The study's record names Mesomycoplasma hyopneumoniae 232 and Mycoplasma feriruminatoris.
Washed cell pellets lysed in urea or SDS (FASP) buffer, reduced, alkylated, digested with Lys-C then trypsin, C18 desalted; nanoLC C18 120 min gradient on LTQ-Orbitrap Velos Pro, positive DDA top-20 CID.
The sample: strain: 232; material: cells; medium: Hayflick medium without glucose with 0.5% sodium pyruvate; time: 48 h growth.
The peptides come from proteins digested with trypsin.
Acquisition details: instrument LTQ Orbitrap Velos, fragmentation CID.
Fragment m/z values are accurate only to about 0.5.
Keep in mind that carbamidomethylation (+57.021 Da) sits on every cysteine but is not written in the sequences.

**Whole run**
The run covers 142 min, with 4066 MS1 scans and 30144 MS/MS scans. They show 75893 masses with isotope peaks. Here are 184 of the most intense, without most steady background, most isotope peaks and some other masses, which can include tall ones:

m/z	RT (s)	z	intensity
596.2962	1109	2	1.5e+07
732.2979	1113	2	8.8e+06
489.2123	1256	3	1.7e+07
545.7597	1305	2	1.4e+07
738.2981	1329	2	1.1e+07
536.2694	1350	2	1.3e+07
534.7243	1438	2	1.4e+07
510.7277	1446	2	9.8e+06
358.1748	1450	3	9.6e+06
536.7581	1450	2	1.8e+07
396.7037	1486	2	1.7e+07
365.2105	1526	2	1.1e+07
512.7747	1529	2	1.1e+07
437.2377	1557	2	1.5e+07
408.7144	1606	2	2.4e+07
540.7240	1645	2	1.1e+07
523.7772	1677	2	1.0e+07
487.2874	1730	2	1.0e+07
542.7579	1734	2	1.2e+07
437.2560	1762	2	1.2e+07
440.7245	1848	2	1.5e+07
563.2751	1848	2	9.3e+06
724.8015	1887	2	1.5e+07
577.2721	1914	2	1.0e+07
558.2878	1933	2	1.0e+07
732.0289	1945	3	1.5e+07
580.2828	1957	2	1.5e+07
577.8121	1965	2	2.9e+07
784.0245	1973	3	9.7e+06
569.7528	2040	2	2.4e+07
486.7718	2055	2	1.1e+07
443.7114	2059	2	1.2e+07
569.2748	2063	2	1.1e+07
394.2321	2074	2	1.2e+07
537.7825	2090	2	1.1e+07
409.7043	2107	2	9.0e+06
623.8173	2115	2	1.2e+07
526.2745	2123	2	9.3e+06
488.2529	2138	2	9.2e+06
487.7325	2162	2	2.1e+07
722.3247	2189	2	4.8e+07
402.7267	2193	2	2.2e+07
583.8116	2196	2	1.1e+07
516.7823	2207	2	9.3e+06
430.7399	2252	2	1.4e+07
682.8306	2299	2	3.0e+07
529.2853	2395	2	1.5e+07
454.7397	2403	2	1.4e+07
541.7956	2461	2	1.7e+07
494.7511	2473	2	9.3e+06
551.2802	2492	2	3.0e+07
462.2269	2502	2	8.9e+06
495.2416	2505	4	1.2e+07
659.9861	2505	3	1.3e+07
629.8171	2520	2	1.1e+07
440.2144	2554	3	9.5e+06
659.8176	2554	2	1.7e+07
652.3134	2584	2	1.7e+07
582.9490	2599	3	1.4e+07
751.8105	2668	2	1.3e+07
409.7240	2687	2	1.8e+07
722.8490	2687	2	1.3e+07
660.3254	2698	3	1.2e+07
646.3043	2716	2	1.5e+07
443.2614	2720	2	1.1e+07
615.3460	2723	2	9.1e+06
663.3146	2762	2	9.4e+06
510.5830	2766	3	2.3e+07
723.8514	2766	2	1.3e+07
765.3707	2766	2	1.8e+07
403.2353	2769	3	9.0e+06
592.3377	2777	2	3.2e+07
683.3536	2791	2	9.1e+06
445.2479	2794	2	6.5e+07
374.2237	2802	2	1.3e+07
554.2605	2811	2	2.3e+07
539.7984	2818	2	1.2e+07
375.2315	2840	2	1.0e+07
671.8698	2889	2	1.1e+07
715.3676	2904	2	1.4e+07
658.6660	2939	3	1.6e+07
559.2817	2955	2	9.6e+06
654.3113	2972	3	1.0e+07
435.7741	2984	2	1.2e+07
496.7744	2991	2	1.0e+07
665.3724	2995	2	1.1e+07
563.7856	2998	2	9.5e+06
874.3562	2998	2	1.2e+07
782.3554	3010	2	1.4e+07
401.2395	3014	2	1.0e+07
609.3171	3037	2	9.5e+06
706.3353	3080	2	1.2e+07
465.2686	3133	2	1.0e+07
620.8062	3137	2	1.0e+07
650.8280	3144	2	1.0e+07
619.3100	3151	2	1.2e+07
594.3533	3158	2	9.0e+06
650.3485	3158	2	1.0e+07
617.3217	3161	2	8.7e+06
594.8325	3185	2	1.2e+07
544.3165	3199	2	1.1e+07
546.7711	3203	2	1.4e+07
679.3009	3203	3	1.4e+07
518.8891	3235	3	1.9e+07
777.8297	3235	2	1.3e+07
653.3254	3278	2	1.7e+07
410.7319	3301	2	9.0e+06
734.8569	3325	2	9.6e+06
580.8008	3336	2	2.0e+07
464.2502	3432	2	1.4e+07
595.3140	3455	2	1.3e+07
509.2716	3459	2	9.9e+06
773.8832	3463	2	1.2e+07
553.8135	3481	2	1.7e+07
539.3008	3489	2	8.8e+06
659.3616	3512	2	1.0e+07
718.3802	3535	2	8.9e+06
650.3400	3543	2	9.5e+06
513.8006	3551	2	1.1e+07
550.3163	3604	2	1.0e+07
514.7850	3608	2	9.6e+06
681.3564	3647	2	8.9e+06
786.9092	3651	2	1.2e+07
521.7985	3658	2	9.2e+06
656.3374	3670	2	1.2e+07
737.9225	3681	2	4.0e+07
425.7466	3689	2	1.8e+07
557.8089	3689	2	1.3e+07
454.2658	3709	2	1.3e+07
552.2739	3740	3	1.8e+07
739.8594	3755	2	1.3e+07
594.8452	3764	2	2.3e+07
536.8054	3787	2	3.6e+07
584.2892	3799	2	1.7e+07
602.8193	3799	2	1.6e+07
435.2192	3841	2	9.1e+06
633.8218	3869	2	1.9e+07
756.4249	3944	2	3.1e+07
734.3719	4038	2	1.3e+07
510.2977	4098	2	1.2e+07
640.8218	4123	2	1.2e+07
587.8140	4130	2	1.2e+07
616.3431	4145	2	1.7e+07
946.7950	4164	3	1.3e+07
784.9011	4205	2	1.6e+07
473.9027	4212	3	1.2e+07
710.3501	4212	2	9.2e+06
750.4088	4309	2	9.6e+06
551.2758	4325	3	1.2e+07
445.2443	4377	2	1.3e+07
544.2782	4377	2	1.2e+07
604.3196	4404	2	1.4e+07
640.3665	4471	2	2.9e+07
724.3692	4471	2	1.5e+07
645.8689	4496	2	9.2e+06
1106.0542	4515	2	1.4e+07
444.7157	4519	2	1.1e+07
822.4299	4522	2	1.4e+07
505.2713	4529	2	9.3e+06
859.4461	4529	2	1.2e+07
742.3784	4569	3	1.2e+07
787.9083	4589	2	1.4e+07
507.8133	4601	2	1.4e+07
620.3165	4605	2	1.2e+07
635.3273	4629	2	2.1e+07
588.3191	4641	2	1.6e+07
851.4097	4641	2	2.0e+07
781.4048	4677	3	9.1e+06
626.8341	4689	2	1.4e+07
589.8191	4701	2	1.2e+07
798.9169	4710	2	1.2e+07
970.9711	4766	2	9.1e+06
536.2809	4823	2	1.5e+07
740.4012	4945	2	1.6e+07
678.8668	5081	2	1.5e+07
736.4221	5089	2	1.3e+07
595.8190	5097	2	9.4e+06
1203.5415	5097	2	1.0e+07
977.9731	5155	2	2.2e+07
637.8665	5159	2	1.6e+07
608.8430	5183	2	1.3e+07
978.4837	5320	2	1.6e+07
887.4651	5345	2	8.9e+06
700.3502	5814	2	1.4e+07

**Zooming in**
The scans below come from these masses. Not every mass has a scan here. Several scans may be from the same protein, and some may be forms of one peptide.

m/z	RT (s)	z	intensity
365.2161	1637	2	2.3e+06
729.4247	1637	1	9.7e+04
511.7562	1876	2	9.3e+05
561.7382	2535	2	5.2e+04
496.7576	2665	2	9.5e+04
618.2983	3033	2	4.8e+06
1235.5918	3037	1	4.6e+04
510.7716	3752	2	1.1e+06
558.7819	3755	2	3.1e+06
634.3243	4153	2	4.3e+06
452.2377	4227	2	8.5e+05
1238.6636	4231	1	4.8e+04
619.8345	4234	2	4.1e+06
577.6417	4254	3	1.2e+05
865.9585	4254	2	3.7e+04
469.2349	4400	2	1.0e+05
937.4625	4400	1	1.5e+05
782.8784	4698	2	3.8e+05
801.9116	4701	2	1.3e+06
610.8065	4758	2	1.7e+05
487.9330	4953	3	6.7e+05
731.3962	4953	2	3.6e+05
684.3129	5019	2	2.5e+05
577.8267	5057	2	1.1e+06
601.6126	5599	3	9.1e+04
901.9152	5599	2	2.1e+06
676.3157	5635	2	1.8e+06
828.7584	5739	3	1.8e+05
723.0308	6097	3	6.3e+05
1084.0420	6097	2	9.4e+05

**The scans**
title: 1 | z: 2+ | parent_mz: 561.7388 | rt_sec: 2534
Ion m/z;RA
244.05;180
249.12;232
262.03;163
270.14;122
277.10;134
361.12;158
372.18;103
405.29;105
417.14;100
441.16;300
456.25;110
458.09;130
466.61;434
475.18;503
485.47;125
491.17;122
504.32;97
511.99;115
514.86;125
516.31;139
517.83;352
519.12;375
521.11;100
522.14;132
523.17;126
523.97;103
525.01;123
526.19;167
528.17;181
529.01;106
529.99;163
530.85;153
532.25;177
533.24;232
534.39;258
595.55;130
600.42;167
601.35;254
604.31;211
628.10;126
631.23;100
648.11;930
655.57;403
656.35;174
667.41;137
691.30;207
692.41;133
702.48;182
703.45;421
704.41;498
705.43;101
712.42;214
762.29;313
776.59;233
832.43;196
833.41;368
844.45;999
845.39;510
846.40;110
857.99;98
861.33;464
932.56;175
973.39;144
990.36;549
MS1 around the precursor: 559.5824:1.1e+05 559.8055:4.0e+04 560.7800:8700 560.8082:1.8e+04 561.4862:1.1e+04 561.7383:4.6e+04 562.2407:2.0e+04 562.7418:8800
Matched peaks: y2 +EN 262.03, y3 +V 361.12, y4 +N 475.18, y5 +E 604.31, b2 +DQ 244.05, b3 +Q 372.18, b4 +F 519.12, b5 +E 648.11, b6 +N 762.29, b7 +V 861.33, b8 +E 990.36, b5-NH3 631.23, b8-NH3 973.39
Peptide call: DQQFENVEN
Match probability: 99%
Lower-ranked matches: none in contention
Protein: Oligopeptidase F (pepF, Q600D5, Mesomycoplasma hyopneumoniae)

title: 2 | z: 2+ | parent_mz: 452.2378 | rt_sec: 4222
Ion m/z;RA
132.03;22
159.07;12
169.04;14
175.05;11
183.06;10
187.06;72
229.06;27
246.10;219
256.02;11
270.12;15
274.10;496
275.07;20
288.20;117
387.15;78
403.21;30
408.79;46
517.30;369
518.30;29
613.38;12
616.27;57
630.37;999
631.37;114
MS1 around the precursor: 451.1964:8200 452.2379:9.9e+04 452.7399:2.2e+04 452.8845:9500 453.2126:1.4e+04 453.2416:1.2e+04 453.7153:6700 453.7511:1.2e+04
Matched peaks: y2 +LR 288.20, y3 +D 403.21, y4 +N 517.30, y5 +I 630.37, y6^2+ +W 408.79, b2 +SW 274.10, b3 +I 387.15, b5 +ND 616.27, a2 246.10, Imm-W 159.07, y4 M+1 518.30, y5 M+1 631.37
Peptide call: SWINDLR
Match probability: 99%
Lower-ranked matches: none in contention
Protein: Oligopeptidase F (pepF, Q600D5, Mesomycoplasma hyopneumoniae)

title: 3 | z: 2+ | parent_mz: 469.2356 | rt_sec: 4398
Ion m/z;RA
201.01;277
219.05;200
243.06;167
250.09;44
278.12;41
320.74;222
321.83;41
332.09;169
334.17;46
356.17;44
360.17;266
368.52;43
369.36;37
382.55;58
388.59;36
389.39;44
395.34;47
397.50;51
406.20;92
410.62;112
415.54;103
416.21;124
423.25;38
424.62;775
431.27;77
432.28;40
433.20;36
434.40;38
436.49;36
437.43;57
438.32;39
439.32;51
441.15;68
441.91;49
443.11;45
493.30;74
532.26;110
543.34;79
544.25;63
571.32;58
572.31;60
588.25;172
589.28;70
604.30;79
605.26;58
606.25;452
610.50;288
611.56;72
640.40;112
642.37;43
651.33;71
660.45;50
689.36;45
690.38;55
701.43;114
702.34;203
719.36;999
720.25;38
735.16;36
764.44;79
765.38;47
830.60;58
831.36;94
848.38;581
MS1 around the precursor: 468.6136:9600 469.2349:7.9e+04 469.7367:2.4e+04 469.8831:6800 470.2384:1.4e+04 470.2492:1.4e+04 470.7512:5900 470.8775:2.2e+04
Matched peaks: y2 +EA 219.05, y3 +L 332.09, y5 +SL 532.26, b2 +NY 278.12, b3 +Q 406.20, b4 +S 493.30, b5 +L 606.25, b6 +L 719.36, b7 +E 848.38, y2-H2O 201.01, y6-H2O 642.37, b5-H2O 588.25, b6-NH3 702.34, b7-NH3 831.36, a2 250.09, b6 M+1 720.25
Peptide call: NYQSLLEA
Match probability: 99%
Lower-ranked matches: none in contention
Protein: Oligopeptidase F (pepF, Q600D5, Mesomycoplasma hyopneumoniae)

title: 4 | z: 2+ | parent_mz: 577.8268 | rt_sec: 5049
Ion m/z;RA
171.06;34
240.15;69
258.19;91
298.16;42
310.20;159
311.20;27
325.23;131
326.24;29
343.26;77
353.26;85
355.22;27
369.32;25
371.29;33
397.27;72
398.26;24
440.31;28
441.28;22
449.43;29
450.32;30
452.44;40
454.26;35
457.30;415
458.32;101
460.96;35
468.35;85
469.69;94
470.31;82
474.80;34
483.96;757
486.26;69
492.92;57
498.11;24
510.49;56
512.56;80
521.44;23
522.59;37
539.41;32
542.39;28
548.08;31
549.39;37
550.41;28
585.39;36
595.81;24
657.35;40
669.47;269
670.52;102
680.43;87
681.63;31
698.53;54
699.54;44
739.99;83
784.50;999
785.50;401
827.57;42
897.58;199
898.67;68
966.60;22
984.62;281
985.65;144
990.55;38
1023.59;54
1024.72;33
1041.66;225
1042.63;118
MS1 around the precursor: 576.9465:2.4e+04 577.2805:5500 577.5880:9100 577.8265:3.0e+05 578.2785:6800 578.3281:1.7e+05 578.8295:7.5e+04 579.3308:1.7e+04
Matched peaks: y2 +YK 310.20, y3 +F 457.30, y5 +VI 669.47, y6 +D 784.50, y7 +I 897.58, y7^2+ 449.43, y8 +S 984.62, y8^2+ 492.92, y9 +G 1041.66, y9^2+ 521.44, b3 +LGS 258.19, b4 +I 371.29, b5 +D 486.26, b6 +V 585.39, b7 +I 698.53, y8-H2O 966.60, y8-H2O^2+ 483.96, y9-H2O 1023.59, b3-H2O 240.15, b4-H2O 353.26, b5-H2O 468.35, b7-H2O 680.43, b8-H2O 827.57, b9-H2O 990.55, a4 343.26, y3 M+1 458.32, y5 M+1 670.52, b7-H2O M+1 681.63, y6 M+1 785.50, y7 M+1 898.67, y8 M+1 985.65, y9-H2O M+1 1024.72, y9 M+1 1042.63
Peptide call: LGSIDVIFYK
Match probability: 99%
Lower-ranked matches: none in contention
Protein: Oligopeptidase F (pepF, Q600D5, Mesomycoplasma hyopneumoniae)

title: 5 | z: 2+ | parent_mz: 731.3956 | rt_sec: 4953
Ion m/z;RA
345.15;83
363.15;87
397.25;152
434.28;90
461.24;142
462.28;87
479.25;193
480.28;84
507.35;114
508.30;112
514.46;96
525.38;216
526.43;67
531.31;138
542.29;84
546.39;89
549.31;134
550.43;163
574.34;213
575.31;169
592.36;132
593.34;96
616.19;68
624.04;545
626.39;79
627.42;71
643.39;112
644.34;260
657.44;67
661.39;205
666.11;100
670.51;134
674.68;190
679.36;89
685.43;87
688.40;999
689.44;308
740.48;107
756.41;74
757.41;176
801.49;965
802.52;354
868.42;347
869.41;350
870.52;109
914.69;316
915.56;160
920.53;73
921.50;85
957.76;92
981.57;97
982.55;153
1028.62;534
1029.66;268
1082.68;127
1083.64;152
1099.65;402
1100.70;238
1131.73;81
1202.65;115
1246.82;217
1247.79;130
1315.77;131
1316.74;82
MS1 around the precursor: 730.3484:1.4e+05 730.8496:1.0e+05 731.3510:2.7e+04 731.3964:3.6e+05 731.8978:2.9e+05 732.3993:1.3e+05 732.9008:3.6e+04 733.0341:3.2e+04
Matched peaks: y3 +HIK 397.25, y4 +Q 525.38, y5 +Y 688.40, y6 +L 801.49, y7 +L 914.69, y8 +N 1028.62, y9 +A 1099.65, y9^2+ 550.43, y10 +F 1246.82, y10^2+ 624.04, y11^2+ +T 674.68, b3 +NTF 363.15, b4 +A 434.28, b6 +NL 661.39, b10 1202.65, b11 +I 1315.77, y4-H2O 507.35, y9-NH3 1082.68, b3-H2O 345.15, b5-NH3 531.31, b6-H2O 643.39, b6-NH3 644.34, b7-H2O 756.41, b7-NH3 757.41, b8-NH3 920.53, y4 M+1 526.43, y5 M+1 689.44, y6 M+1 802.52, y7 M+1 915.56, y8 M+1 1029.66, y9 M+1 1100.70, y10 M+1 1247.79, b11 M+1 1316.74
Peptide call: NTFANLLYQHIK
Match probability: 99%
Lower-ranked matches: none in contention
Protein: Oligopeptidase F (pepF, Q600D5, Mesomycoplasma hyopneumoniae)

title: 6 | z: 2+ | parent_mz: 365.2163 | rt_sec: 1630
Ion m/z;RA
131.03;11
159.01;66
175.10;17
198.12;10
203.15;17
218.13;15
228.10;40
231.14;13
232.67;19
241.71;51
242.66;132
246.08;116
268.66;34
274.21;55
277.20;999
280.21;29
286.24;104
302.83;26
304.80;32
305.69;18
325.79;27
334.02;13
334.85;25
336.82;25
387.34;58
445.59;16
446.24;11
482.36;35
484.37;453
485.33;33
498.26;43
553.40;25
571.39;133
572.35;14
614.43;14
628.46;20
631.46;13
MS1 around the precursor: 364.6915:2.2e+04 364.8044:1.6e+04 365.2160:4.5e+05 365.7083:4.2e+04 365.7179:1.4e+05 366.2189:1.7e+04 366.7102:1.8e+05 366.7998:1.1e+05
Matched peaks: y1 +R 175.10, y2 +V 274.21, y3 +L 387.34, y4 +P 484.37, y4^2+ 242.66, y5 +S 571.39, y5^2+ 286.24, y6 +G 628.46, b2 +TG 159.01, b3 +S 246.08, y5-H2O 553.40, y5-H2O^2+ 277.20, b3-H2O 228.10, y4 M+1 485.33, y5 M+1 572.35
Peptide call: TGSPLVR
Match probability: 99%
Lower-ranked matches: none in contention
Protein: Oligopeptidase F (pepF, Q600D5, Mesomycoplasma hyopneumoniae)

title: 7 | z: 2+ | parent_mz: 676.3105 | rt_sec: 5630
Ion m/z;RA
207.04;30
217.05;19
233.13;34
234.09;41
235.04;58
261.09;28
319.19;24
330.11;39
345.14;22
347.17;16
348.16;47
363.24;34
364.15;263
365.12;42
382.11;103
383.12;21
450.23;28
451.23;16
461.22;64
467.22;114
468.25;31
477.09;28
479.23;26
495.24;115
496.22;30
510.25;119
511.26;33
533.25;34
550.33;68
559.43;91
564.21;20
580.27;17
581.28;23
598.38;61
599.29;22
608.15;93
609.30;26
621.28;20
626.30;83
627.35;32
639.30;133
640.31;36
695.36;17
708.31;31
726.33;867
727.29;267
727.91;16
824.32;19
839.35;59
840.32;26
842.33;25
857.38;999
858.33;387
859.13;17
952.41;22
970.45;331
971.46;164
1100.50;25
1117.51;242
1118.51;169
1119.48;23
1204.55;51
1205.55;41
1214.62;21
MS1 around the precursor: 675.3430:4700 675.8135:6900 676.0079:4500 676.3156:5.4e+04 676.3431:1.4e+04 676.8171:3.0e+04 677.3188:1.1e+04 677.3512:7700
Matched peaks: y2 +SK 234.09, y3 +E 363.24, y4 +F 510.25, y5 +E 639.30, y6 +S 726.33, y7 +M 857.38, y8 +L 970.45, y9 +F 1117.51, y9^2+ 559.43, y10 +S 1204.55, b2 +FS 235.04, b3 +F 382.11, b4 +L 495.24, b5 +M 626.30, b7 +SE 842.33, b9 +FE 1118.51, b10 +S 1205.55, y3-H2O 345.14, y5-H2O 621.28, y6-H2O 708.31, y7-H2O 839.35, y8-H2O 952.41, b3-H2O 364.15, b5-H2O 608.15, b6-H2O 695.36, b7-H2O 824.32, a2 207.04, a4 467.22, a5 598.38, b3 M+1 383.12, b4 M+1 496.22, y4 M+1 511.26, b5-H2O M+1 609.30, b5 M+1 627.35, y5 M+1 640.31, y6 M+1 727.29, y7 M+1 858.33, b9 M+1 1119.48
Peptide call: FSFLMSEFESK
Match probability: 90%
Lower-ranked matches: none in contention
Protein: Oligopeptidase F (pepF, Q600D5, Mesomycoplasma hyopneumoniae)

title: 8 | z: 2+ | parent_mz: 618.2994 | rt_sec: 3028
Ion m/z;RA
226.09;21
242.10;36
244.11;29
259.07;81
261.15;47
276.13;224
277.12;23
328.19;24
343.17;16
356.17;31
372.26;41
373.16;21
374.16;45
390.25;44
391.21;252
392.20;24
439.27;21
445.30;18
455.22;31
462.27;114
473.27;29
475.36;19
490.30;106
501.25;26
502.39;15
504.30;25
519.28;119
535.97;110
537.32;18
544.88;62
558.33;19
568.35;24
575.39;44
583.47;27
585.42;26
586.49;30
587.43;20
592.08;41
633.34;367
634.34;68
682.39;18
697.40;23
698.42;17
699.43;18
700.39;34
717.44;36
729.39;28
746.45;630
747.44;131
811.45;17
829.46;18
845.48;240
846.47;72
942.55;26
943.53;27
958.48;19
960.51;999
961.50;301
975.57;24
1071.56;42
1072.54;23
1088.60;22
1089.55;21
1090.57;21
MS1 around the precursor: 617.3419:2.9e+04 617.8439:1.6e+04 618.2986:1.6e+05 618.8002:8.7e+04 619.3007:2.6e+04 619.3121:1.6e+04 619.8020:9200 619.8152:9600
Matched peaks: y2 +NK 261.15, y3 +E 390.25, y4 +E 519.28, y5 +N 633.34, y6 +L 746.45, y7 +V 845.48, y8 +D 960.51, y9 +Q 1088.60, y9^2+ 544.88, b2 +FQ 276.13, b3 +D 391.21, b4 +V 490.30, b6 +LN 717.44, b7 +E 846.47, b8 +E 975.57, b9 +N 1089.55, y2-NH3 244.11, y3-H2O 372.26, y4-H2O 501.25, y6-NH3 729.39, y8-H2O 942.55, y8-NH3 943.53, y9-H2O^2+ 535.97, b2-NH3 259.07, b3-NH3 374.16, b4-NH3 473.27, b5-H2O 585.42, b6-H2O 699.43, b6-NH3 700.39, b7-NH3 829.46, b8-NH3 958.48, a4 462.27, a5 575.39, b3 M+1 392.20, y5 M+1 634.34, y6 M+1 747.44, y8 M+1 961.50
Peptide call: FQDVLNEENK
Match probability: 99%
Lower-ranked matches: none in contention
Protein: Oligopeptidase F (pepF, Q600D5, Mesomycoplasma hyopneumoniae)

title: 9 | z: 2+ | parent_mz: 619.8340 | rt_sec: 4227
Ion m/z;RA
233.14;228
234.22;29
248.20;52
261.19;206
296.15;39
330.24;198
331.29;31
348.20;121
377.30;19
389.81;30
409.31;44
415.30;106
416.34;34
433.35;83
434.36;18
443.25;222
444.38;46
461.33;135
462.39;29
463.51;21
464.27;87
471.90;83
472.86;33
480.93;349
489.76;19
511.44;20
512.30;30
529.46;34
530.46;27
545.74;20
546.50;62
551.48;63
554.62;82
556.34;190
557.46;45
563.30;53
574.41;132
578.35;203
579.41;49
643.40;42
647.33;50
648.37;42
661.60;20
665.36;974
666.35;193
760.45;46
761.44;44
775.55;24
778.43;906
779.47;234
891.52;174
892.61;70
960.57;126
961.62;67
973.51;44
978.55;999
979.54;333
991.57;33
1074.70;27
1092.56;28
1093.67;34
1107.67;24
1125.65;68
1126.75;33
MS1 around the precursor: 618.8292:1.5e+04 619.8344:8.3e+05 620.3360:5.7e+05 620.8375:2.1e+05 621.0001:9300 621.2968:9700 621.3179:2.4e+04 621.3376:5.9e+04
Matched peaks: y2 +TK 248.20, y3 +E 377.30, y4 +S 464.27, y5 +N 578.35, y6 +S 665.36, y7 +L 778.43, y7^2+ 389.81, y8 +I 891.52, y9 +S 978.55, y10 +F 1125.65, y10^2+ 563.30, b2 +IF 261.19, b3 +S 348.20, b4 +I 461.33, b5 +L 574.41, b7 +SN 775.55, b9 +SE 991.57, b10 +T 1092.56, y6-H2O 647.33, y7-H2O 760.45, y9-H2O 960.57, y9-H2O^2+ 480.93, y10-H2O 1107.67, b3-H2O 330.24, b4-H2O 443.25, b5-H2O 556.34, b6-H2O 643.40, b9-H2O 973.51, b10-H2O 1074.70, a2 233.14, a4 433.35, a5 546.50, b4-H2O M+1 444.38, b4 M+1 462.39, b5-H2O M+1 557.46, y5 M+1 579.41, y6 M+1 666.35, y7 M+1 779.47, y8 M+1 892.61, y9 M+1 979.54, y10 M+1 1126.75
Peptide call: IFSILSNSETK
Match probability: 99%
Lower-ranked matches: none in contention
Protein: Oligopeptidase F (pepF, Q600D5, Mesomycoplasma hyopneumoniae)

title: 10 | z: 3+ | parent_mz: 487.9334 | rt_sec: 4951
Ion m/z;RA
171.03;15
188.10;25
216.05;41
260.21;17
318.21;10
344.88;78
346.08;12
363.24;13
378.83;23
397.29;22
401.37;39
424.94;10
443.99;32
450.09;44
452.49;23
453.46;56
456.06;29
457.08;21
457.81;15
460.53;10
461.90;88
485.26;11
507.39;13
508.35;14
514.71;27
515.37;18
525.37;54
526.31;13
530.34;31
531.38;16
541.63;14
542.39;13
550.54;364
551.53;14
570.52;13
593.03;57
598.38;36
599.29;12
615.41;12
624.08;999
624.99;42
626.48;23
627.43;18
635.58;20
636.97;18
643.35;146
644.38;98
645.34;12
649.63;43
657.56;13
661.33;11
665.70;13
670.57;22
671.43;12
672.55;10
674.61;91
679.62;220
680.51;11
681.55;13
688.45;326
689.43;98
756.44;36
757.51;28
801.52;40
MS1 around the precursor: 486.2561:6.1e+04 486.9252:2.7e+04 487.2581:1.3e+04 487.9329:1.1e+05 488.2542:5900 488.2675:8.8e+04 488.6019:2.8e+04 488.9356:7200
The same neutral mass as scan 5, in a different charge state and at about the same time. Recurring here: scan 5's y3, y4, y5, y6, y9^2+, y10^2+ and y11^2+.
Matched peaks: y3 +HIK 397.29, y4 +Q 525.37, y5 +Y 688.45, y5^2+ 344.88, y6 +L 801.52, y6^2+ 401.37, y9^2+ +ANL 550.54, y10^2+ +F 624.08, y11^2+ +T 674.61, b2 +NT 216.05, b5-H2O 530.34, b6-H2O 643.35, b7-H2O 756.44, a2 188.10, y4 M+1 526.31, y5 M+1 689.43
Peptide call: NTFANLLYQHIK
Match probability: 99%
Lower-ranked matches: none in contention
Protein: Oligopeptidase F (pepF, Q600D5, Mesomycoplasma hyopneumoniae)

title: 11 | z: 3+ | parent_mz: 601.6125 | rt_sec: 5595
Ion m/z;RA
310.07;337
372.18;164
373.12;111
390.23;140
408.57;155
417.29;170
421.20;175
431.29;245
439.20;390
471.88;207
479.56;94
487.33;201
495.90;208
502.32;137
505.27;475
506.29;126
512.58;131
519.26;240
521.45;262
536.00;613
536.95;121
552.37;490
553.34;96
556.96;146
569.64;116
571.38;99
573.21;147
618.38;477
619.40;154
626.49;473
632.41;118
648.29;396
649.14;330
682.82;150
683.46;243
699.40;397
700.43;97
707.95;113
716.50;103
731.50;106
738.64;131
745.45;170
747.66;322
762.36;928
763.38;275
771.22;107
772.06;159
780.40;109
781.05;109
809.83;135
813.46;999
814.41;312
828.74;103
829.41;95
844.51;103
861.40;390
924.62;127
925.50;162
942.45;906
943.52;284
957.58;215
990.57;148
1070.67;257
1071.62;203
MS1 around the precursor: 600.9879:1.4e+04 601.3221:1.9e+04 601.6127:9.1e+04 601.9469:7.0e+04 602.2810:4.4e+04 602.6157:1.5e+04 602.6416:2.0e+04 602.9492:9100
Compared with scan 1, this peptide measures about 680.35 Da heavier. Recurring here: that scan's b3, b4, b5, b6 and b7. Shifted by that mass: that scan's y2 to 942.45 (y7 here).
Matched peaks: y2 +YK 310.07, y3 +E 439.20, y4 +L 552.37, y5 +F 699.40, y6 +N 813.46, y7 +E 942.45, y7^2+ 471.88, y8^2+ +V 521.45, y11^2+ +FEN 716.50, y12^2+ +Q 780.40, y13^2+ +Q 844.51, b3 +DQQ 372.18, b4 +F 519.26, b5 +E 648.29, b6 +N 762.36, b7 +V 861.40, b7^2+ 431.29, b8^2+ +E 495.90, b10^2+ +NF 626.49, b11^2+ +L 682.82, b12^2+ +E 747.66, y3-H2O 421.20, y7-NH3 925.50, y4 M+1 553.34, y5 M+1 700.43, b6 M+1 763.38, y6 M+1 814.41, y7 M+1 943.52
Peptide call: DQQFENVENFLEYK
Match probability: 99%
Lower-ranked matches: none in contention
Protein: Oligopeptidase F (pepF, Q600D5, Mesomycoplasma hyopneumoniae)

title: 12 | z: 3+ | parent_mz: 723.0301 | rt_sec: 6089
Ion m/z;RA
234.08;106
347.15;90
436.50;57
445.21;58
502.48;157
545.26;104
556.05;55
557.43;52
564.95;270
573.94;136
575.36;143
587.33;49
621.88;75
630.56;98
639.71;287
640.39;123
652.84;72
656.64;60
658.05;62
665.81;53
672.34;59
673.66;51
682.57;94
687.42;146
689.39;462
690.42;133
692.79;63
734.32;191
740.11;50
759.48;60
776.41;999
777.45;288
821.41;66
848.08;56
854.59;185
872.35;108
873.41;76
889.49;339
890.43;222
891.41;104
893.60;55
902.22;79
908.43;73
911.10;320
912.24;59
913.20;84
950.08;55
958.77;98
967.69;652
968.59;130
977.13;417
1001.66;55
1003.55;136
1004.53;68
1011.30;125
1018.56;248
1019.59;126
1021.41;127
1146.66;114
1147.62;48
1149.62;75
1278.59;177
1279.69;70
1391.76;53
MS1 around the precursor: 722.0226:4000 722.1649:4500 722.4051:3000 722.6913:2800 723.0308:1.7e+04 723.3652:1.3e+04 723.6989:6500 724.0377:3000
Matched peaks: y2 +SK 234.08, y3 +I 347.15, y5 +DL 575.36, y6 +N 689.39, y7 +S 776.41, y8 +I 889.49, y9 +E 1018.56, y10 +Q 1146.66, y10^2+ 573.94, y11^2+ +I 630.56, y15^2+ 848.08, y17^2+ +EE 977.13, b5 587.33, b6 +F 734.32, b7 +S 821.41, b8 +S 908.43, b9 +I 1021.41, b10 +Q 1149.62, b11 +E 1278.59, b11^2+ 639.71, b12 +I 1391.76, b13^2+ +S 740.11, b15^2+ +ND 854.59, b16^2+ +L 911.10, b17^2+ +I 967.69, b18^2+ +S 1011.30, y5-H2O 557.43, y6-NH3 672.34, y7-NH3 759.48, y10-H2O^2+ 564.95, b9-H2O 1003.55, b9-H2O^2+ 502.48, b12-H2O^2+ 687.42, y6 M+1 690.42, y7 M+1 777.45, b9-H2O M+1 1004.53, y9 M+1 1019.59, y10 M+1 1147.62, b11 M+1 1279.69
Peptide call: TIEENFSSIQEISNDLISK
Match probability: 99%
Lower-ranked matches: none in contention
Protein: Oligopeptidase F (pepF, Q600D5, Mesomycoplasma hyopneumoniae)

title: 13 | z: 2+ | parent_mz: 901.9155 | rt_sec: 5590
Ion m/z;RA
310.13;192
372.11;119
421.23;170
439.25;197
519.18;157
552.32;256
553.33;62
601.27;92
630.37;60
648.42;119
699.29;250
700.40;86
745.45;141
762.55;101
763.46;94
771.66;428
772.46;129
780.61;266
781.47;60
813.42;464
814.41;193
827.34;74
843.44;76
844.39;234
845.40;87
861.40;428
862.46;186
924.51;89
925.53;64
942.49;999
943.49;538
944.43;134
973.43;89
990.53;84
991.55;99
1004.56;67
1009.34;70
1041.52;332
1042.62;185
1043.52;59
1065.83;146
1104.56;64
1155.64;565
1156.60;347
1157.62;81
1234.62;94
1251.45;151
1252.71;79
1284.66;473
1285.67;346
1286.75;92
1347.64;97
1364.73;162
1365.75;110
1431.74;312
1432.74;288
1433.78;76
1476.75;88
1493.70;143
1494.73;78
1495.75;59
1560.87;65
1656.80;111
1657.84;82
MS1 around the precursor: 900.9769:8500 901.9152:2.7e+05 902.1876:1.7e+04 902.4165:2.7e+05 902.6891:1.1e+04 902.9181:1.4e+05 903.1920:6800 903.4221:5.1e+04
The same neutral mass as scan 11, in a different charge state and at about the same time. The peaks in common include scan 11's b7, y2, y3, y4, y5, y6, y7 and y12^2+.
Matched peaks: y2 +YK 310.13, y3 +E 439.25, y4 +L 552.32, y5 +F 699.29, y6 +N 813.42, y7 +E 942.49, y8 +V 1041.52, y9 +N 1155.64, y10 +E 1284.66, y11 +F 1431.74, y12^2+ +Q 780.61, b3 +DQQ 372.11, b4 +F 519.18, b5 +E 648.42, b7 +NV 861.40, b8 +E 990.53, b9 +N 1104.56, b10 +F 1251.45, b11 +L 1364.73, b12 +E 1493.70, b13 +Y 1656.80, y3-H2O 421.23, y7-H2O 924.51, b5-H2O 630.37, b7-H2O 843.44, b8-NH3 973.43, b10-NH3 1234.62, b11-NH3 1347.64, b7-NH3 or y13^2+ 844.39, y4 M+1 553.33, y5 M+1 700.40, y6 M+1 814.41, b7 M+1 862.46, y7 M+1 943.49, y8 M+1 1042.62, y9 M+1 1156.60, y10 M+1 1285.67, b11 M+1 1365.75, y11 M+1 1432.74, b12 M+1 1494.73, b13 M+1 1657.84
Peptide call: DQQFENVENFLEYK
Match probability: 99%
Lower-ranked matches: none in contention
Protein: Oligopeptidase F (pepF, Q600D5, Mesomycoplasma hyopneumoniae)

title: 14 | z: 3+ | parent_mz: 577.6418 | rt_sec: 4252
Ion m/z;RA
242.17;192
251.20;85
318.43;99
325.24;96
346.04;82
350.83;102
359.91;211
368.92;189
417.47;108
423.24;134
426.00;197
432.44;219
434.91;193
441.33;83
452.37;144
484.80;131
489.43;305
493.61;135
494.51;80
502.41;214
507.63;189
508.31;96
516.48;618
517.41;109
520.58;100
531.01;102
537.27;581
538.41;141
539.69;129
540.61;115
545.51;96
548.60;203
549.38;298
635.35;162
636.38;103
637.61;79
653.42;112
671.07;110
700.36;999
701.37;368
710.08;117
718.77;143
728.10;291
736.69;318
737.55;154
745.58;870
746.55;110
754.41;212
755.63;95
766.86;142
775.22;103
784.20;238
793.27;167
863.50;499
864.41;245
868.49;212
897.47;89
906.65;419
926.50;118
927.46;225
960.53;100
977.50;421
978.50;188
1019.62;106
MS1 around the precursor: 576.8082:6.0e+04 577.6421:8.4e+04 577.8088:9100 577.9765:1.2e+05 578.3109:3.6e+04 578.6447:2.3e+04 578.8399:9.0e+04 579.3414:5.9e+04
Matched peaks: y3 +YLK 423.24, y4 +N 537.27, y5 +Y 700.36, y5^2+ 350.83, y6 +Y 863.50, y7 +N 977.50, y7^2+ 489.43, y8^2+ +T 539.69, y12^2+ 745.58, b2 +KL 242.17, b4 +PL 452.37, b6 +NS 653.42, b7 +T 754.41, b8 +N 868.49, b8^2+ 434.91, b9^2+ +Y 516.48, b12^2+ +YNY 736.69, b5-NH3 549.38, b6-H2O 635.35, y4 M+1 538.41, y5 M+1 701.37, y6 M+1 864.41, y7 M+1 978.50
Peptide call: KLPLNSTNYYNYLK
Match probability: 99%
Lower-ranked matches: none in contention
Protein: Oligopeptidase F (pepF, Q600D5, Mesomycoplasma hyopneumoniae)

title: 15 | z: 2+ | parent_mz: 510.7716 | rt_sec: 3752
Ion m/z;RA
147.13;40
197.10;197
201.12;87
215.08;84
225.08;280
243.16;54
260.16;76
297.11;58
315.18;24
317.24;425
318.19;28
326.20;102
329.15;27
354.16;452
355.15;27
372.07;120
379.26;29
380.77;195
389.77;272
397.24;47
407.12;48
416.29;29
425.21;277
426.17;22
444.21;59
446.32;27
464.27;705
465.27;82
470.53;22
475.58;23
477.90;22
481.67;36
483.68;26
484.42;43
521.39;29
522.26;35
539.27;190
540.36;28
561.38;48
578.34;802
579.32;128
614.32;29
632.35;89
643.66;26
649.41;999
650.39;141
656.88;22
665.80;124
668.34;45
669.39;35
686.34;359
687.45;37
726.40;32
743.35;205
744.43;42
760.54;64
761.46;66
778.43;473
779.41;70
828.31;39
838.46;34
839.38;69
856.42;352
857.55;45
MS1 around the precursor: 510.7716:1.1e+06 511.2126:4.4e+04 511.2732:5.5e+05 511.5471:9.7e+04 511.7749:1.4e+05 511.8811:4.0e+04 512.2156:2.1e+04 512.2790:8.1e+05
Matched peaks: y1 +K 147.13, y2 +I 260.16, y3 +G 317.24, y4 +F 464.27, y5 +N 578.34, y6 +A 649.41, y7 +E 778.43, y7^2+ 389.77, b3 +ELE 372.07, y5-NH3 561.38, y6-NH3 632.35, y7-H2O^2+ 380.77, b2-H2O 225.08, b3-H2O 354.16, b4-H2O 425.21, b5-H2O 539.27, b6-H2O 686.34, b7-H2O 743.35, b8-H2O 856.42, a2 215.08, b3-H2O M+1 355.15, b4-H2O M+1 426.17, y4 M+1 465.27, y5 M+1 579.32, y6 M+1 650.39, y7 M+1 779.41
Peptide call: ELEANFGIK
Match probability: 99%
Lower-ranked matches: none in contention
Protein: Oligopeptidase F (pepF, Q600D5, Mesomycoplasma hyopneumoniae)

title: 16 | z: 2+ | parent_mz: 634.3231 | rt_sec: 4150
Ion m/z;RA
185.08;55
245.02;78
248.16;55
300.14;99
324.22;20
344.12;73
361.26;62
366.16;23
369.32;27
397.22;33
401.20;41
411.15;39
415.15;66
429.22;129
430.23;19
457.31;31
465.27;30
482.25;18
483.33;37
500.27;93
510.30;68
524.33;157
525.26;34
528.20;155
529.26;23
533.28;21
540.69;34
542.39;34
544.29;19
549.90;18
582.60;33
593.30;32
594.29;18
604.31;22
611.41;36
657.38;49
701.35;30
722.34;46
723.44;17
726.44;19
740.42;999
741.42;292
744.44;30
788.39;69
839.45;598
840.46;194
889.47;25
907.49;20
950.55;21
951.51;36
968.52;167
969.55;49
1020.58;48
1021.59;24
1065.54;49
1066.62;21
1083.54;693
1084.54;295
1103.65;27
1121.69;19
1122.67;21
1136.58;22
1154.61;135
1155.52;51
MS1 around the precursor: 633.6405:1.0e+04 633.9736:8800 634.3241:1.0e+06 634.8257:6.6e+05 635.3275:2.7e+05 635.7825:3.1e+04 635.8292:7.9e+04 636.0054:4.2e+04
Matched peaks: y2 +TK 248.16, y3 +L 361.26, y4 +Y 524.33, y5 +S 611.41, y6 +E 740.42, y7 +V 839.45, y8 +E 968.52, y9 +D 1083.54, y9^2+ 542.39, y10 +A 1154.61, b2 +LA 185.08, b3 +D 300.14, b4 +E 429.22, b5 +V 528.20, b6 +E 657.38, b7 +S 744.44, b8 +Y 907.49, b9 +L 1020.58, y5-H2O 593.30, y6-H2O 722.34, y8-H2O 950.55, y8-NH3 951.51, y9-H2O 1065.54, y10-H2O 1136.58, b5-H2O 510.30, b7-H2O 726.44, b8-H2O 889.47, b10-H2O 1103.65, a4 401.20, a5 500.27, b4 M+1 430.23, y4 M+1 525.26, b5 M+1 529.26, y6 M+1 741.42, y7 M+1 840.46, y8 M+1 969.55, b9 M+1 1021.59, y9-H2O M+1 1066.62, y9 M+1 1084.54, y10 M+1 1155.52
Peptide call: LADEVESYLTK
Match probability: 99%
Lower-ranked matches: none in contention
Protein: Oligopeptidase F (pepF, Q600D5, Mesomycoplasma hyopneumoniae)

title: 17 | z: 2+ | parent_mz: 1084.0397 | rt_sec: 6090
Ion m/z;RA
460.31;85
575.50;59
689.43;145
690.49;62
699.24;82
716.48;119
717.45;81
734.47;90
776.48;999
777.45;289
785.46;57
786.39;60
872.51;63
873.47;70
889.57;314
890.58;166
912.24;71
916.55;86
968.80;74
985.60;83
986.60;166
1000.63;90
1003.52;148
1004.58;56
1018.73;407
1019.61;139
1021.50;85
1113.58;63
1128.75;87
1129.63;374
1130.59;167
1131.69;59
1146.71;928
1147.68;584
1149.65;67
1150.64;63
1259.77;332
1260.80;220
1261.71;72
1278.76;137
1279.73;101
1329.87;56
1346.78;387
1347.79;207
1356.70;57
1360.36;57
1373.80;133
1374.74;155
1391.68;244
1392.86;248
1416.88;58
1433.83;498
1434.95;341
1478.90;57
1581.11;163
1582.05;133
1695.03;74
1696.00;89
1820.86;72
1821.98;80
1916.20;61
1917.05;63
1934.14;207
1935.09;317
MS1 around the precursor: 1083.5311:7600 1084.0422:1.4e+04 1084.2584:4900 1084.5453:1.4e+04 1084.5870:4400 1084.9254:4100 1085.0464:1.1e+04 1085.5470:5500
Same neutral mass as scan 12, at another charge and at about the same time. The peaks in common include that scan's b11, b12, y5, y6, y7, y8, y9 and y10.
Matched peaks: y4 460.31, y5 +D 575.50, y6 +N 689.43, y7 +S 776.48, y8 +I 889.57, y9 +E 1018.73, y10 +Q 1146.71, y11 +I 1259.77, y12 +S 1346.78, y13 +S 1433.83, y15 +NF 1695.03, b6 734.47, b9 +SSI 1021.50, b10 +Q 1149.65, b11 +E 1278.76, b12 +I 1391.68, b13 +S 1478.90, b16 +NDL 1820.86, b17 +I 1934.14, y8-NH3 872.51, y9-H2O 1000.63, y10-H2O 1128.75, y10-NH3 1129.63, y12-NH3 1329.87, y13-NH3 1416.88, b6-H2O 716.48, b9-H2O 1003.52, b12-H2O 1373.80, b12-NH3 1374.74, y6 M+1 690.49, y7 M+1 777.45, y8 M+1 890.58, y9 M+1 1019.61, y10-NH3 M+1 1130.59, y10 M+1 1147.68, y11 M+1 1260.80, b11 M+1 1279.73, y12 M+1 1347.79, b12 M+1 1392.86, y13 M+1 1434.95, y15 M+1 1696.00, b16 M+1 1821.98
Peptide call: TIEENFSSIQEISNDLISK
Match probability: 99%
Lower-ranked matches: none in contention
Protein: Oligopeptidase F (pepF, Q600D5, Mesomycoplasma hyopneumoniae)

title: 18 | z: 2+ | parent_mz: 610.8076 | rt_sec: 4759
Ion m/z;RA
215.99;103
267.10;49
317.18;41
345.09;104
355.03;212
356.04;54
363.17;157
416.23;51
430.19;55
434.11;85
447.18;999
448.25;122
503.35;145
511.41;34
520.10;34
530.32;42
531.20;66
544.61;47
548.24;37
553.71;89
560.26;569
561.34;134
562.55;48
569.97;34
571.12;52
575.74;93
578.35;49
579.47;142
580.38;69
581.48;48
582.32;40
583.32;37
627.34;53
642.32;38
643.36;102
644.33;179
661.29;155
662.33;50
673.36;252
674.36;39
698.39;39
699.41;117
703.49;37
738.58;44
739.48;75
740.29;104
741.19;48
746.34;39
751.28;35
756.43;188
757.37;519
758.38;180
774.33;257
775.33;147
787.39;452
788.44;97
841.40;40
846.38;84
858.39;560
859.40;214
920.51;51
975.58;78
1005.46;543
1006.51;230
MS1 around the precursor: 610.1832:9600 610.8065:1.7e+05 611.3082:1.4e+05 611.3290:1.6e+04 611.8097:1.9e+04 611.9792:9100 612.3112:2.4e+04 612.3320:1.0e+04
Relative to scan 5, the neutral mass is about 241.18 Da lighter. Recurring here: that scan's b3, b4 and b6. Shifted by that mass: that scan's y5 to 447.18 (y3 here), y6 to 560.26 (y4 here), y7 to 673.36 (y5 here), y8 to 787.39 (y6 here), y9 to 858.39 (y7 here).
Matched peaks: y3 +YQH 447.18, y4 +L 560.26, y5 +L 673.36, y6 +N 787.39, y7 +A 858.39, y8 +F 1005.46, y8^2+ 503.35, y9^2+ +T 553.71, b2 +NT 215.99, b3 +F 363.17, b4 +A 434.11, b5 +N 548.24, b6 +L 661.29, b7 +L 774.33, y2-NH3 267.10, y3-NH3 430.19, y7-NH3 841.40, b3-H2O 345.09, b4-H2O 416.23, b5-H2O 530.32, b5-NH3 531.20, b6-H2O 643.36, b6-NH3 644.33, b7-H2O 756.43, b7-NH3 757.37, b8-NH3 920.51, y3 M+1 448.25, y4 M+1 561.34, b6 M+1 662.33, y5 M+1 674.36, b7-NH3 M+1 758.38, b7 M+1 775.33, y6 M+1 788.44, y7 M+1 859.40, y8 M+1 1006.51
Peptide call: NTFANLLYQH
Match probability: 99%
Lower-ranked matches: none in contention
Protein: Oligopeptidase F (pepF, Q600D5, Mesomycoplasma hyopneumoniae)

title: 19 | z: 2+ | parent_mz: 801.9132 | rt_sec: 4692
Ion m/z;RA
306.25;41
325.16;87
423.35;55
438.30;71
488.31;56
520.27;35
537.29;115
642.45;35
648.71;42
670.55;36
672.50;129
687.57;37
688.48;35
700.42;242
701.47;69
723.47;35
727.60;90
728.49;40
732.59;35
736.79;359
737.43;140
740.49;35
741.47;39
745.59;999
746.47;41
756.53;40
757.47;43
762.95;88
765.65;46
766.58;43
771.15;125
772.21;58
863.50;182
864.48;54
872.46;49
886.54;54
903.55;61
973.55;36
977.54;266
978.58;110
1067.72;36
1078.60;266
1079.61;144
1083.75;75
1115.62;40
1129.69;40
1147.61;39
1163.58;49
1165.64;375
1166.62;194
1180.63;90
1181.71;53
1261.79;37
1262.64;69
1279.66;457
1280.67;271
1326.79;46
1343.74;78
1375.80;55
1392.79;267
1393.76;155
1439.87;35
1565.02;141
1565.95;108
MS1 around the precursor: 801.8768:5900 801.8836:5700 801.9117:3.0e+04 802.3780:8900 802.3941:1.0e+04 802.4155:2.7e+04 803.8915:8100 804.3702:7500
Relative to scan 14, the neutral mass is about 128.09 Da lighter. The peaks in common include that scan's y3, y4, y5, y6, y7 and y12^2+. Moved by the same mass: that scan's b8 to 740.49 (b7 here).
Matched peaks: y3 +YLK 423.35, y4 +N 537.29, y5 +Y 700.42, y6 +Y 863.50, y7 +N 977.54, y8 +T 1078.60, y9 +S 1165.64, y10 +N 1279.66, y11 +L 1392.79, y12^2+ +P 745.59, b4 438.30, b7 +STN 740.49, b8 +Y 903.55, b10 +YN 1180.63, b11 +Y 1343.74, y4-NH3 520.27, y9-H2O 1147.61, y10-H2O 1261.79, y10-NH3 1262.64, y11-NH3 1375.80, b3-H2O 306.25, b7-NH3 723.47, b8-NH3 886.54, b10-NH3 1163.58, b11-NH3 1326.79, b12-NH3 1439.87, y5 M+1 701.47, y6 M+1 864.48, y7 M+1 978.58, y8 M+1 1079.61, y9 M+1 1166.62, b10 M+1 1181.71, y10 M+1 1280.67, y11 M+1 1393.76
Peptide call: LPLNSTNYYNYLK
Match probability: 99%
Lower-ranked matches: none in contention
Protein: Oligopeptidase F (pepF, Q600D5, Mesomycoplasma hyopneumoniae)

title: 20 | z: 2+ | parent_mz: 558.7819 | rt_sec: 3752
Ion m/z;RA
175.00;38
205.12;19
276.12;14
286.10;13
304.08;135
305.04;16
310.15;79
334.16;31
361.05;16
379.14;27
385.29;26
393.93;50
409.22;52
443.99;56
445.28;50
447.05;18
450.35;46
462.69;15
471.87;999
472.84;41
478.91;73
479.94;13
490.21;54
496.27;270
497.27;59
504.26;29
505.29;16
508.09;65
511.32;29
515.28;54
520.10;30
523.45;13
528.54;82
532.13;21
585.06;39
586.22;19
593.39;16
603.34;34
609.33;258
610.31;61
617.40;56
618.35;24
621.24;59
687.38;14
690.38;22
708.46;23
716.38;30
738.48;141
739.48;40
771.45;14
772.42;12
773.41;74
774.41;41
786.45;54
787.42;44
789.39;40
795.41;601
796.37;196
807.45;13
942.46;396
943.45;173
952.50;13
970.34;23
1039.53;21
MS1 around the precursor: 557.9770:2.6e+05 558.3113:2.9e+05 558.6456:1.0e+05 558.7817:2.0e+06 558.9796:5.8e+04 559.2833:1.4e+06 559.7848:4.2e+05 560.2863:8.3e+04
Matched peaks: y2 +YK 310.15, y3 +V 409.22, y4 +S 496.27, y5 +I 609.33, y6 +E 738.48, y7 +G 795.41, y8 +F 942.46, y8^2+ 471.87, y9^2+ +S 515.28, b2 +SS 175.00, b4 +FG 379.14, b5 +E 508.09, b6 +I 621.24, b9 +SVY 970.34, b3-H2O 304.08, b5-H2O 490.21, b6-H2O 603.34, b7-H2O 690.38, b8-H2O 789.39, y4 M+1 497.27, y5 M+1 610.31, y6 M+1 739.48, y7 M+1 796.37, y8 M+1 943.45
Peptide call: SSFGEISVYK
Match probability: 99%
Lower-ranked matches: none in contention
Protein: Oligopeptidase F (pepF, Q600D5, Mesomycoplasma hyopneumoniae)

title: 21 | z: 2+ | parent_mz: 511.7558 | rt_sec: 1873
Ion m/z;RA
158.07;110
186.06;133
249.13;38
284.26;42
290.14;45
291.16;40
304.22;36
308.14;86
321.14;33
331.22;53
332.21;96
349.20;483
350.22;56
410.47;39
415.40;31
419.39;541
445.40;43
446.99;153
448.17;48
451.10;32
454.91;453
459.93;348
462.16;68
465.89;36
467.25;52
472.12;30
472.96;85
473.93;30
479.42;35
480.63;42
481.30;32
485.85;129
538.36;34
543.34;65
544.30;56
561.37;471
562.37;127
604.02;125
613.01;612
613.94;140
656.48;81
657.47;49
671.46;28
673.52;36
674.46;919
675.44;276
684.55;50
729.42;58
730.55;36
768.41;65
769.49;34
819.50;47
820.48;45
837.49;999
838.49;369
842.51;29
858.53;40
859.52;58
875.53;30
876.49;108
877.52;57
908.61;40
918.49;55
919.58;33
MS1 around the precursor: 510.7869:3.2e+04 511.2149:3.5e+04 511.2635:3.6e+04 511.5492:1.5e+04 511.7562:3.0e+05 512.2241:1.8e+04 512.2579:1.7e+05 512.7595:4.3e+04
Matched peaks: y2 +HK 284.26, y4 +NY 561.37, y5 +I 674.46, y6 +Y 837.49, y6^2+ 419.39, y7 +A 908.61, y7^2+ 454.91, b2 +NA 186.06, b3 +Y 349.20, b7 876.49, y4-H2O 543.34, y6-H2O 819.50, b3-H2O 331.22, b3-NH3 332.21, b7-H2O 858.53, b7-NH3 859.52, a2 158.07, a3 321.14, b3 M+1 350.22, y4 M+1 562.37, y5 M+1 675.44, y6 M+1 838.49, b7 M+1 877.52
Peptide call: NAYINYHK
Match probability: 99%
Lower-ranked matches: none in contention
Protein: Oligopeptidase F (pepF, Q600D5, Mesomycoplasma hyopneumoniae)

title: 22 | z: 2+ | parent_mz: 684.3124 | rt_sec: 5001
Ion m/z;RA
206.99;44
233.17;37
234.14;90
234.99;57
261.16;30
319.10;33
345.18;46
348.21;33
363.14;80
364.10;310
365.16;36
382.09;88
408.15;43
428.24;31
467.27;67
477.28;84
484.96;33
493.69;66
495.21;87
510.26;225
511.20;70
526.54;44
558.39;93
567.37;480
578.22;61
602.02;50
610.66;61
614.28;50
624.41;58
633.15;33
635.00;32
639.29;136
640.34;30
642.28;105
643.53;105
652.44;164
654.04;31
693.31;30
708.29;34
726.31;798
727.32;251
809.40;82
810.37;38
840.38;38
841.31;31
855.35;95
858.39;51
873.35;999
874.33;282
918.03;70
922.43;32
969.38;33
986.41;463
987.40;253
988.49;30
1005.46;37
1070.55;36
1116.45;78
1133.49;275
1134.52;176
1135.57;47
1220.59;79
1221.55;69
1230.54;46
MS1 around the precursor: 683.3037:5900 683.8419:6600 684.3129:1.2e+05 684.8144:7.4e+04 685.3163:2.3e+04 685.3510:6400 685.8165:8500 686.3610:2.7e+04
Relative to scan 7, the neutral mass is about 16.00 Da heavier. Recurring here: scan 7's b3, b4, y2, y3, y4, y5 and y6. Shifted by that mass: scan 7's b5 to 642.28, b7 to 858.39, b10 to 1221.55, y7 to 873.35, y8 to 986.41.
Matched peaks: y2 +SK 234.14, y3 +E 363.14, y4 +F 510.26, y5 +E 639.29, y6 +S 726.31, y7 +M(+15.99) 873.35, y8 +L 986.41, y8^2+ 493.69, y9 +F 1133.49, y9^2+ 567.37, y10 +S 1220.59, b3 +FSF 382.09, b4 +L 495.21, b5 +M(+15.99) 642.28, b7 +SE 858.39, b8 +F 1005.46, b10 +ES 1221.55, y3-H2O 345.18, y6-H2O 708.29, y7-H2O 855.35, y8-NH3 969.38, y9-H2O^2+ 558.39, b3-H2O 364.10, b4-H2O 477.28, b5-H2O 624.41, b7-H2O 840.38, a4 467.27, a5 614.28, y4 M+1 511.20, y5 M+1 640.34, y6 M+1 727.32, y7 M+1 874.33
Peptide call: FSFLM(+15.99)SEFESK
Match probability: 99%
Lower-ranked matches: none in contention
Protein: Oligopeptidase F (pepF, Q600D5, Mesomycoplasma hyopneumoniae)

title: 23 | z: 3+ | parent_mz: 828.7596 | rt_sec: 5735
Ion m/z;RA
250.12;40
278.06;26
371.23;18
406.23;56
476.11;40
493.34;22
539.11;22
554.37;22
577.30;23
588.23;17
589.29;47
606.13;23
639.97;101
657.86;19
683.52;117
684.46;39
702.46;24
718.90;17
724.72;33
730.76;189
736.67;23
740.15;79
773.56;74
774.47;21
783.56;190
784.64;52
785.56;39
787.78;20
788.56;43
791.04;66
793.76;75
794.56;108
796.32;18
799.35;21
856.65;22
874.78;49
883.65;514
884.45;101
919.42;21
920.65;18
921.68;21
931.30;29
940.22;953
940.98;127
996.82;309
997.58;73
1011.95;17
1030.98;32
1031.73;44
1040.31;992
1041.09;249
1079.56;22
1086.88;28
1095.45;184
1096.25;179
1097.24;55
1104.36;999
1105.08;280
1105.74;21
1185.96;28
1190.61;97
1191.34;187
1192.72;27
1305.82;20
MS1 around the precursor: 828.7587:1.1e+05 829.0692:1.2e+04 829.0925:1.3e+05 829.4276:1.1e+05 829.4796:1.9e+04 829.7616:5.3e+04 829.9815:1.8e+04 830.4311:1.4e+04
Compared with scan 3, the neutral mass is about 1546.80 Da heavier. Recurring here: that scan's b2, b3 and b4.
Matched peaks: y5 577.30, y7 +PV 773.56, y11^2+ 639.97, y12^2+ +S 683.52, y13^2+ +L 740.15, y14^2+ +S 783.56, y16^2+ +EA 883.65, y17^2+ +L 940.22, y18^2+ +L 996.82, y19^2+ +S 1040.31, y20^2+ +Q 1104.36, y21^2+ +Y 1185.96, b2 +NY 278.06, b3 +Q 406.23, b4 +S 493.34, b8 919.42, b15^2+ 856.65, b20^2+ 1105.08, b6-NH3 702.46, a2 250.12, y20-H2O^2+ or y20-NH3^2+ 1095.45, y7 M+1 774.47
Peptide call: NYQSLLEASLSSDRFPVTSLEK
Match probability: 99%
Lower-ranked matches: none in contention
Protein: Oligopeptidase F (pepF, Q600D5, Mesomycoplasma hyopneumoniae)

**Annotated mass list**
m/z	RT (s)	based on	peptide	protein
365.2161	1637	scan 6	TGSPLVR	pepF
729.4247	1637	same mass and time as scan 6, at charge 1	TGSPLVR	pepF
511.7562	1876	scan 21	NAYINYHK	pepF
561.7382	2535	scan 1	DQQFENVEN	pepF
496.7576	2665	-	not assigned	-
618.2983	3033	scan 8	FQDVLNEENK	pepF
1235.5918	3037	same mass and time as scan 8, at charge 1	FQDVLNEENK	pepF
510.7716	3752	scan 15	ELEANFGIK	pepF
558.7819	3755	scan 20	SSFGEISVYK	pepF
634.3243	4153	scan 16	LADEVESYLTK	pepF
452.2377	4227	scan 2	SWINDLR	pepF
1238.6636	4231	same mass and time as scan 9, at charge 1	IFSILSNSETK	pepF
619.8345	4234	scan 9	IFSILSNSETK	pepF
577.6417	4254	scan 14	KLPLNSTNYYNYLK	pepF
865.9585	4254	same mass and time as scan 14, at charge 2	KLPLNSTNYYNYLK	pepF
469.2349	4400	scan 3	NYQSLLEA	pepF
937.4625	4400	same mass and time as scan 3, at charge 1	NYQSLLEA	pepF
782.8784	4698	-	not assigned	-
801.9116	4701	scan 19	LPLNSTNYYNYLK	pepF
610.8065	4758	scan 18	NTFANLLYQH	pepF
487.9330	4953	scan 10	NTFANLLYQHIK	pepF
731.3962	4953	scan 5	NTFANLLYQHIK	pepF
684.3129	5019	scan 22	FSFLM(+15.99)SEFESK	pepF
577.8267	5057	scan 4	LGSIDVIFYK	pepF
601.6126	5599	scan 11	DQQFENVENFLEYK	pepF
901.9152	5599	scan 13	DQQFENVENFLEYK	pepF
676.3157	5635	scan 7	FSFLMSEFESK	pepF
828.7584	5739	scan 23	NYQSLLEASLSSDRFPVTSLEK	pepF
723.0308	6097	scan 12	TIEENFSSIQEISNDLISK	pepF
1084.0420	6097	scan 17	TIEENFSSIQEISNDLISK	pepF

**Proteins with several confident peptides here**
- Scans 1, 2, 3, 4, 5, 6, 7, 8, 9, 10, 11, 12, 13, 14, 15, 16, 17, 18, 19, 20, 21, 22 and 23: 19 peptides of Oligopeptidase F (pepF, Q600D5, Mesomycoplasma hyopneumoniae). These scans cover residues 25-43, 45-67, 95-115, 122-128, 147-209, 211-218, 225-236 and 246-267 of its 607 residues.